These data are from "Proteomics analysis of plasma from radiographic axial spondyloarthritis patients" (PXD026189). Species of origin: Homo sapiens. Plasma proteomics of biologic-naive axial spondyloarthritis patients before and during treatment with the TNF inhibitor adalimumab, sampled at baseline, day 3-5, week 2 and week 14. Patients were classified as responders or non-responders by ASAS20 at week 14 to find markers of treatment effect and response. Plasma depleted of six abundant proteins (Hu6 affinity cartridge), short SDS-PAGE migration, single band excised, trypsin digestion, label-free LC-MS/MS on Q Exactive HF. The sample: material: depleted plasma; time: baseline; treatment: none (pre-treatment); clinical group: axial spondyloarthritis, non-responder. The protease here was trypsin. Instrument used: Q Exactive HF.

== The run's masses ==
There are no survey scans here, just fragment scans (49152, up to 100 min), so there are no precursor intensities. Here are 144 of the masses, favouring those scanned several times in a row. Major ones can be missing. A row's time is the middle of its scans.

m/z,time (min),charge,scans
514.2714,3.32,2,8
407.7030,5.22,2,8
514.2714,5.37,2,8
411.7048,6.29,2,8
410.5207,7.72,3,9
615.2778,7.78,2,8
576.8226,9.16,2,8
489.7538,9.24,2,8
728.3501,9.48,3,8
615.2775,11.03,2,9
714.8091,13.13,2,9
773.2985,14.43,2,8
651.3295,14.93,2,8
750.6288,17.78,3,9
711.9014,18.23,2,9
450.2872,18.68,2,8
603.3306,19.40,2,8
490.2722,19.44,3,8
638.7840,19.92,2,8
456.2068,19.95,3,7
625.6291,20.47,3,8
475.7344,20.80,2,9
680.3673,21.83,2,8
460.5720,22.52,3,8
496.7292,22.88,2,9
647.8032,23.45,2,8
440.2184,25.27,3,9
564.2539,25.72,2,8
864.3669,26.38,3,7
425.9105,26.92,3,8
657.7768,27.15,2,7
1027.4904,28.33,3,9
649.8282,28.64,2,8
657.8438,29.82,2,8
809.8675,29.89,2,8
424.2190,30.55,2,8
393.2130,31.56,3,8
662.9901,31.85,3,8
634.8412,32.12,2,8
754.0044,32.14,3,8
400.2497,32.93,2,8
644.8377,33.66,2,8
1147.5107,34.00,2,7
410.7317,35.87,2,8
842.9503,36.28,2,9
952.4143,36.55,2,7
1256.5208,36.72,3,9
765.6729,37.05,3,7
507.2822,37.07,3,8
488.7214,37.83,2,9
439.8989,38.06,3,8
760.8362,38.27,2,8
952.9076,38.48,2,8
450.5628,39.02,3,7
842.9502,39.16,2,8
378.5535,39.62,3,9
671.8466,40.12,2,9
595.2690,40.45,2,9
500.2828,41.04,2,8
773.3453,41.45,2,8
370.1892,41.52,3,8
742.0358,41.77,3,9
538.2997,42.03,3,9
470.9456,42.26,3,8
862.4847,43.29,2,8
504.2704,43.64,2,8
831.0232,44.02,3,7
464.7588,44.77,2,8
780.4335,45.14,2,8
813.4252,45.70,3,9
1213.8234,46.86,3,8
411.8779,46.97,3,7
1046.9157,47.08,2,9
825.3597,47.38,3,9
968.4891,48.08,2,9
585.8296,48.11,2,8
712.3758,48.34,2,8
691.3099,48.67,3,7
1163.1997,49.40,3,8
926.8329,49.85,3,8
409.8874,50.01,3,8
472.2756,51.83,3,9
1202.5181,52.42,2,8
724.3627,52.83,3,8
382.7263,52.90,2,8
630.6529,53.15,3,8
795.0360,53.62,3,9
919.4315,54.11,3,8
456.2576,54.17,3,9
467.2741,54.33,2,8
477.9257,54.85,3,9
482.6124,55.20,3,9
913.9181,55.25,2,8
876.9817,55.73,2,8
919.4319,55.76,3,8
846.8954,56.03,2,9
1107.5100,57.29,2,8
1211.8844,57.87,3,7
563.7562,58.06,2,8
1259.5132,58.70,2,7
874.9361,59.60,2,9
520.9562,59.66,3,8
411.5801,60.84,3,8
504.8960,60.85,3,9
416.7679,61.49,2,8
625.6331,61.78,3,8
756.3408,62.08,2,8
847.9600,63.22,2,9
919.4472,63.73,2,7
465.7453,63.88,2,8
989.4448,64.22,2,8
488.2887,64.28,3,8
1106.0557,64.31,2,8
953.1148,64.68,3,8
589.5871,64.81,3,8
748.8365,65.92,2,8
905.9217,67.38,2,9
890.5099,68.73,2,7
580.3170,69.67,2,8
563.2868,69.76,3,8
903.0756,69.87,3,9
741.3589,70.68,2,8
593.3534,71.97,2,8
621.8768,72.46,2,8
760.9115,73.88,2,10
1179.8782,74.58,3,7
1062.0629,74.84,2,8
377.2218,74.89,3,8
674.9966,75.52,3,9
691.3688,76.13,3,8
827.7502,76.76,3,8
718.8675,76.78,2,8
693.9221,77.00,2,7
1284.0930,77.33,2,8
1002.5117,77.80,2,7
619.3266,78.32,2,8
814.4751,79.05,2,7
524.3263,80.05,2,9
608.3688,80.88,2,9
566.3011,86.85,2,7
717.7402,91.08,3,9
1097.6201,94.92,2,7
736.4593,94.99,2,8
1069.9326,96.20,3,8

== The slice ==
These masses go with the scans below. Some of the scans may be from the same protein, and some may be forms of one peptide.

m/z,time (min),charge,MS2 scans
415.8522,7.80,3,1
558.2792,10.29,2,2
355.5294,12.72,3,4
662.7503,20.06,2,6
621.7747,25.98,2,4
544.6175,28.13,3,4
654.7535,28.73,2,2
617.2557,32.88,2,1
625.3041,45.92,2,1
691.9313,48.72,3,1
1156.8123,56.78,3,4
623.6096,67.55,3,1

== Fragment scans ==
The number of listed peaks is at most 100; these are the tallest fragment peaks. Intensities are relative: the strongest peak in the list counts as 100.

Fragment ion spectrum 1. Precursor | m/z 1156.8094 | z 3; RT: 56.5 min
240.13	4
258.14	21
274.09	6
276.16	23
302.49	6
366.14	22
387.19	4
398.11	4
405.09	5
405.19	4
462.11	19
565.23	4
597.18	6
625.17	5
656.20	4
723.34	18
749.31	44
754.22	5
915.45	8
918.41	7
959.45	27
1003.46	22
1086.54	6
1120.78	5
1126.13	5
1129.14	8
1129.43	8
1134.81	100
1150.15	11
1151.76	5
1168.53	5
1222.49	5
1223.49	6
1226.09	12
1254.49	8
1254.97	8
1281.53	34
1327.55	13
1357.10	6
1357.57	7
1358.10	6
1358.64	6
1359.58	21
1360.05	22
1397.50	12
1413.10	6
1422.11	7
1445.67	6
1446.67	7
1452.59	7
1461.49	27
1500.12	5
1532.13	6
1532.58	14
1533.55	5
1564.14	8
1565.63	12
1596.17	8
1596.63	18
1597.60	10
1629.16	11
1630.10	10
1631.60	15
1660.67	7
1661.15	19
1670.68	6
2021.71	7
Fragment annotation: 258.14 y2-H2O, 276.16 y2, 387.19 y3-H2O, 405.19 y3, 565.23 y4, 723.34 y12 2+, 749.31 y6, 918.41 y15 2+, 959.45 y8, 1003.46 y17 2+, 1357.10 y23 2+, 1358.64 y11, 1360.05 b23 2+, 1413.10 y24-NH3 2+, 1445.67 y12, 1446.67 y12 M+1, 1532.13 b26 2+, 1533.55 b13, 1596.63 b27 2+, 1661.15 b28 2+
Proposed peptides:
1. C(cam)NMGYEYSERGDAVC(cam)TESGWRPLPSC(cam)EEK selected as M+1: very weak, 25%
2. C(cam)NMGYEYSER(cit)GDAVC(cam)TESGWRPLPSC(cam)EEK: very weak, 10%
3. C(cam)N(deam)MGYEYSERGDAVC(cam)TESGWRPLPSC(cam)EEK: very weak, 5%
From: Complement factor H (CFH, P08603), if the peptide is right

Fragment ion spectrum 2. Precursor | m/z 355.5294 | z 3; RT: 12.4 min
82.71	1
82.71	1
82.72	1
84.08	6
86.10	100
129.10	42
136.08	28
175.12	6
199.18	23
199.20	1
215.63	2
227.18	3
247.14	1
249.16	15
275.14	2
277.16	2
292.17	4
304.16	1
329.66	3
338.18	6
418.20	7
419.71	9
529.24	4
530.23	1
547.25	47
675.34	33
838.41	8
Fragment annotation: 84.08 immonium K-NH3, 86.10 immonium L/I, 136.08 immonium Y, 175.12 y1, 199.18 a2, 227.18 b2, 249.16 internal-IY-CO, 277.16 internal-IY, 292.17 internal-YK, 304.16 y2, 329.66 y5-NH3 2+, 338.18 y5 2+, 418.20 y3, 419.71 y6 2+, 529.24 y4-H2O, 547.25 y4, 675.34 y5, 838.41 y6
Proposed peptides:
1. IIYKENER: very strong, 99%
From: Complement factor H (CFH, P08603)

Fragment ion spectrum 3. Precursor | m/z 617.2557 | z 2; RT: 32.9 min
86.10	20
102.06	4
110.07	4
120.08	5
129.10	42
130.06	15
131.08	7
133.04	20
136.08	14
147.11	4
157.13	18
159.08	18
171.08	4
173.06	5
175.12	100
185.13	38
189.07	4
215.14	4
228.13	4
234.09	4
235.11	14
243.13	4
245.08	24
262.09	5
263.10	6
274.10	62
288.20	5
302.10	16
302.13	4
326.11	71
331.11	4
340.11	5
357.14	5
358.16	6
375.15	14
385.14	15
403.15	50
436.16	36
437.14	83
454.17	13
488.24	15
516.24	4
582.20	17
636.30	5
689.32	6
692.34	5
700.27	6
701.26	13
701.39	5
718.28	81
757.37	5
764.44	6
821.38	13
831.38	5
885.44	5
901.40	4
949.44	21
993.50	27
Fragment annotation: 86.10 immonium L/I, 102.06 immonium E, 131.08 a2, 136.08 immonium Y, 159.08 b2, 173.06 internal-GD, 175.12 y1, 215.14 internal-IT, 243.13 internal-EI, 245.08 internal-DE, 274.10 b3, 302.10 internal-GDE, 326.11 y2, 358.16 internal-DEI, 375.15 a4, 385.14 b4-H2O, 403.15 b4, 436.16 y3-H2O, 437.14 y3-NH3, 454.17 y3, 488.24 a5, 516.24 b5, 700.27 y5-H2O, 701.26 y5-NH3, 718.28 y5, 831.38 y6
Proposed peptides:
1. TGDEITYQC(triox)R: strong, 90%
From: Complement factor H (CFH, P08603)

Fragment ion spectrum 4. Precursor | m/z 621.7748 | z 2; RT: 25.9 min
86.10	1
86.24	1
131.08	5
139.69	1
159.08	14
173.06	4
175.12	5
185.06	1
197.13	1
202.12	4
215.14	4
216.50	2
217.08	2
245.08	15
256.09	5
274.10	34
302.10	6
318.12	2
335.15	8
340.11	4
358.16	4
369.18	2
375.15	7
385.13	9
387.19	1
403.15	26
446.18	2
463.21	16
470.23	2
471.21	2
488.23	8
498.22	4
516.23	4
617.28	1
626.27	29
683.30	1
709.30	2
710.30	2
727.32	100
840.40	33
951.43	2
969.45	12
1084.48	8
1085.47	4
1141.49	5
Relative to scan 3, the neutral mass is about 9.04 Da heavier. Shared peaks include scan 3's b2, b3, b4, b5 and y1. Moved by the same mass: scan 3's y2 to 335.15, y3 to 463.21, y5 to 727.32, y6 to 840.40.
Fragment annotation: 86.10 immonium L/I, 131.08 a2, 159.08 b2, 173.06 internal-GD, 175.12 y1, 197.13 internal-IT-H2O, 215.14 internal-IT, 217.08 internal-DE-CO, 245.08 internal-DE, 256.09 b3-H2O, 274.10 b3, 302.10 internal-GDE, 318.12 y2-NH3, 335.15 y2, 358.16 internal-DEI, 375.15 a4, 385.13 b4-H2O, 403.15 b4, 446.18 y3-NH3, 463.21 y3, 488.23 a5, 498.22 b5-H2O, 516.23 b5, 617.28 b6, 626.27 y4, 709.30 y5-H2O, 710.30 y5-NH3, 727.32 y5, 840.40 y6, 951.43 y7-H2O, 969.45 y7, 1141.49 y9
Proposed peptides:
1. TGDEITYQC(cam)R: very strong, 99%
From: Complement factor H (CFH, P08603)

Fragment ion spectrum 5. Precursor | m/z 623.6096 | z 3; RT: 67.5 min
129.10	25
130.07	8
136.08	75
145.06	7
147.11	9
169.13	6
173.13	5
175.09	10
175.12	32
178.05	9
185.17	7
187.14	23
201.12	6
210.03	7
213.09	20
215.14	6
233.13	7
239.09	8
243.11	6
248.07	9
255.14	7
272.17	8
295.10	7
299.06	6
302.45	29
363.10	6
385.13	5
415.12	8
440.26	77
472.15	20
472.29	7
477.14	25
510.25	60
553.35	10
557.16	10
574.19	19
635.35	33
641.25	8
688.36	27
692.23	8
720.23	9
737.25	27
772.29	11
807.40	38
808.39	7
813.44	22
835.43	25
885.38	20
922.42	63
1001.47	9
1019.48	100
Fragment annotation: 136.08 immonium Y, 175.12 y1, 213.09 internal-PN(deam), 248.07 b2, 363.10 b3, 385.13 internal-PN(deam)GD, 472.29 y4, 477.14 b4, 510.25 y9 2+, 557.16 b5-NH3, 574.19 b5, 635.35 y5, 720.23 b6-NH3, 737.25 b6, 807.40 y7, 922.42 y8, 1001.47 y9-H2O, 1019.48 y9
Proposed peptides:
1. SC(cam)DNPYIPN(deam)GDYSPLR: strong, 90%
From: Complement factor H (CFH, P08603)

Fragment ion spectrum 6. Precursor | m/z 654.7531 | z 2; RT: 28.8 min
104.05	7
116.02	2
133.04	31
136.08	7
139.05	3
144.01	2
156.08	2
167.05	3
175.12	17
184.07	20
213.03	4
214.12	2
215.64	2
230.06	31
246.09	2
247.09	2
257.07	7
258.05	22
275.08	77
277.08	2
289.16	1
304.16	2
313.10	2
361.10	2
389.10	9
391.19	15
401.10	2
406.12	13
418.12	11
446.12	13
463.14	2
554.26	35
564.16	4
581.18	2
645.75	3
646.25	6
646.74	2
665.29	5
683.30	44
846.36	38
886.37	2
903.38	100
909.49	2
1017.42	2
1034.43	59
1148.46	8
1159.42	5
Fragment annotation: 104.05 immonium M, 133.04 a1, 136.08 immonium Y, 175.12 y1, 246.09 internal-NM, 247.09 a2, 257.07 b2-H2O, 258.05 b2-NH3, 275.08 b2, 304.16 y2, 389.10 b3-NH3, 391.19 y3, 406.12 b3, 446.12 b4-NH3, 463.14 b4, 554.26 y4, 645.75 parent-H2O 2+, 665.29 y5-H2O, 683.30 y5, 846.36 y6, 886.37 y7-NH3, 903.38 y7, 1034.43 y8, 1148.46 y9
Proposed peptides:
1. C(cam)NMGYEYSER: very strong, 99%
From: Complement factor H (CFH, P08603)

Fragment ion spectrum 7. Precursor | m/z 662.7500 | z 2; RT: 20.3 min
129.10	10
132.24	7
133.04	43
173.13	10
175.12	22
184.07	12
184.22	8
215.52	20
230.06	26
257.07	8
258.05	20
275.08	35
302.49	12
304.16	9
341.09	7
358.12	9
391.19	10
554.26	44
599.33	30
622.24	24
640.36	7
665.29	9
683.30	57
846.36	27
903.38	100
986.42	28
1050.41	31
Against scan 6, this peptide measures about 15.99 Da heavier. Shared peaks include that scan's b2, y1, y3, y4, y5, y6 and y7. Moved by the same mass: that scan's y8 to 1050.41.
Fragment annotation: 133.04 a1, 175.12 y1, 257.07 b2-H2O, 258.05 b2-NH3, 275.08 b2, 358.12 b3-CH4SO, 391.19 y3, 554.26 y4, 665.29 y5-H2O, 683.30 y5, 846.36 y6, 903.38 y7, 986.42 y8-CH4SO, 1050.41 y8
Proposed peptides:
1. C(cam)NM(ox)GYEYSER: very strong, 99%
From: Complement factor H (CFH, P08603)

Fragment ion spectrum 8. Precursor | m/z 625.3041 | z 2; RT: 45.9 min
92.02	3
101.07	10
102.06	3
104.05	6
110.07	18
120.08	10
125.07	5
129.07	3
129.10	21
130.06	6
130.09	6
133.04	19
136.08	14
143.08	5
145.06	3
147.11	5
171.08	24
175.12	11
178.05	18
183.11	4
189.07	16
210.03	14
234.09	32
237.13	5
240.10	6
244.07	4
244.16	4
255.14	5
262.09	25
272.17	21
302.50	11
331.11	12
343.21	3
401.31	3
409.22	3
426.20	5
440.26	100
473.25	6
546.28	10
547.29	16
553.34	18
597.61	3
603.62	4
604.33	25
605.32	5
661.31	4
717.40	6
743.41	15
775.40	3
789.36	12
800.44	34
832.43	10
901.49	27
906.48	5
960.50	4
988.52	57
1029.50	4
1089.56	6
Fragment annotation: 133.04 a1, 175.12 y1, 234.09 a2, 244.07 b2-H2O, 255.14 y2-NH3, 262.09 b2, 272.17 y2, 331.11 b3-H2O, 343.21 y3, 440.26 y4, 553.34 y5, 743.41 y6, 800.44 y7, 901.49 y8, 988.52 y9, 1089.56 y10
Proposed peptides:
1. C(cam)TSTGW(kyn)IPAPR: strong, 90%
From: Complement factor H (CFH, P08603)

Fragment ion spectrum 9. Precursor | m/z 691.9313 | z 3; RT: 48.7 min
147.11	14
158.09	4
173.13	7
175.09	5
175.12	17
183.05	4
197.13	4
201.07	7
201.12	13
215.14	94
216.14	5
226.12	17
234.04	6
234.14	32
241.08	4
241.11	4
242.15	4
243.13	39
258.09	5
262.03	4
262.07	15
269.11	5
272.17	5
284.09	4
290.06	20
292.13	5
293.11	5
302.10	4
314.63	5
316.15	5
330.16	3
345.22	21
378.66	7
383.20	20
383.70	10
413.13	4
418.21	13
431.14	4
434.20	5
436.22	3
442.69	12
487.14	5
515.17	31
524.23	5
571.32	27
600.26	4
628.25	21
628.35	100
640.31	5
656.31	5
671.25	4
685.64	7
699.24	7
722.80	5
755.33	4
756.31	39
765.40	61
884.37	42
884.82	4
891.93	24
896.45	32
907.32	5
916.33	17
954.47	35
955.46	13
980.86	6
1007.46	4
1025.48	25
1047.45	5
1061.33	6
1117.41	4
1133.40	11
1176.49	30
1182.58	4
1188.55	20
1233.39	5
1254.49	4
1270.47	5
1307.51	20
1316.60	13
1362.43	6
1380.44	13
Fragment annotation: 147.11 y1, 215.14 a2, 216.14 y2-H2O, 234.14 y2, 243.13 b2, 284.09 internal-EGD-H2O, 302.10 internal-EGD, 418.21 y3-H2O, 431.14 internal-EGDE, 436.22 y3, 640.31 y5, 755.33 y6, 907.32 y15-H2O 2+, 916.33 y15 2+, 980.86 y16 2+, 1254.49 y10
Proposed peptides:
1. IEGDEEM(ox)HC(cam)SDDGFW(ox)SK: strong, 90%
From: Complement factor H (CFH, P08603)

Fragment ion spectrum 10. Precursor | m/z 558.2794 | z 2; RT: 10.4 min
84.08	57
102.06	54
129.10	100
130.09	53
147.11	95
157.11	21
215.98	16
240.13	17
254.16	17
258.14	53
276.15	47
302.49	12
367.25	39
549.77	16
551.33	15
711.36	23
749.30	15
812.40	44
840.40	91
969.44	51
Fragment annotation: 84.08 immonium K-NH3, 102.06 immonium E, 129.10 y1-H2O, 130.09 y1-NH3, 147.11 y1, 254.16 b2, 258.14 y2-H2O, 276.15 y2, 367.25 b3, 549.77 parent-NH3 2+, 551.33 b5, 711.36 b6, 749.30 y6, 812.40 a7, 840.40 b7, 969.44 b8
Proposed peptides:
1. RPLPSC(cam)EEK: very strong, 99%
From: Complement factor H (CFH, P08603)

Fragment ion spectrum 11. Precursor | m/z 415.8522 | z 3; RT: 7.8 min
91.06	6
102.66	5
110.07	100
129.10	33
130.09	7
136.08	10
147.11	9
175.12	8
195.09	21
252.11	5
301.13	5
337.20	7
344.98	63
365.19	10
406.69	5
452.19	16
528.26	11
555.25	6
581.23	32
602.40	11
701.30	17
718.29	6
Fragment annotation: 110.07 immonium H, 136.08 immonium Y, 175.12 y1, 195.09 b2, 252.11 b3, 301.13 internal-YH, 337.20 a4, 365.19 b4, 452.19 y3, 528.26 b5, 581.23 y4, 718.29 y5
Proposed peptides:
1. HGGLYHENM(diox)R: strong, 90%
From: Complement factor H (CFH, P08603)

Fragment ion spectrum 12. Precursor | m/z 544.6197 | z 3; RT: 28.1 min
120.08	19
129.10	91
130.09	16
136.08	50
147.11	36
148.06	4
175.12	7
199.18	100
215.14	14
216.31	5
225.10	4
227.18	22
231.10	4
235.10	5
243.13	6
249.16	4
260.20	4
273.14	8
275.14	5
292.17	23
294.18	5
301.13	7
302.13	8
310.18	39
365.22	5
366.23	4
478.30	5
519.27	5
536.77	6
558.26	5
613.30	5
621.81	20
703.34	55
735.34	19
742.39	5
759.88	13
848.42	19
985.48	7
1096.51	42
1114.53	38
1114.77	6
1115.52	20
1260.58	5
Compared with scan 2, the neutral mass is about 567.27 Da heavier. Recurring here: scan 2's b2. Shifted by that mass, divided by the ion's charge: scan 2's y1 to 742.39 (y5 here), y3 to 985.48 (y7 here), y4 to 1114.53 (y8 here), y5 2+ to 621.81 (y9 2+ here), y6 2+ to 703.34 (y10 2+ here).
Fragment annotation: 120.08 immonium F, 129.10 y1-H2O, 130.09 y1-NH3, 136.08 immonium Y, 147.11 y1, 199.18 a2, 227.18 b2, 292.17 y2-H2O, 310.18 y2, 613.30 y9-NH3 2+, 621.81 y9 2+, 703.34 y10 2+, 742.39 y5, 759.88 y11 2+, 985.48 y7, 1096.51 y8-H2O, 1114.53 y8
Proposed peptides:
1. IIYKENERFQ(deam)YK: strong, 95%
From: Complement factor H (CFH, P08603)

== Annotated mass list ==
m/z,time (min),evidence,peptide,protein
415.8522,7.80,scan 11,HGGLYHENM(diox)R,CFH
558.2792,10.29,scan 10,RPLPSC(cam)EEK,CFH
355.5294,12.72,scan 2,IIYKENER,CFH
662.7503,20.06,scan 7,C(cam)NM(ox)GYEYSER,CFH
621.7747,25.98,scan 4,TGDEITYQC(cam)R,CFH
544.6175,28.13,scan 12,IIYKENERFQ(deam)YK,CFH
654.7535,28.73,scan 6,C(cam)NMGYEYSER,CFH
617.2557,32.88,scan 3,TGDEITYQC(triox)R,CFH
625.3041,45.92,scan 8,C(cam)TSTGW(kyn)IPAPR,CFH
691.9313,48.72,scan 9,IEGDEEM(ox)HC(cam)SDDGFW(ox)SK,CFH
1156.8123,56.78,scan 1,C(cam)NMGYEYSERGDAVC(cam)TESGWRPLPSC(cam)EEK selected as M+1 (only a guess),"CFH, if the peptide is right"
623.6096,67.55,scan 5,SC(cam)DNPYIPN(deam)GDYSPLR,CFH

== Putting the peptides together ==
- Scans 2, 3, 4, 5, 6, 7, 8, 9, 10, 11 and 12: 9 peptides of Complement factor H (CFH, P08603). These scans cover residues 184-200, 225-246, 257-281, 286-295, 309-319 and 332-341 of its 1231 residues. Scan 1 may belong here too.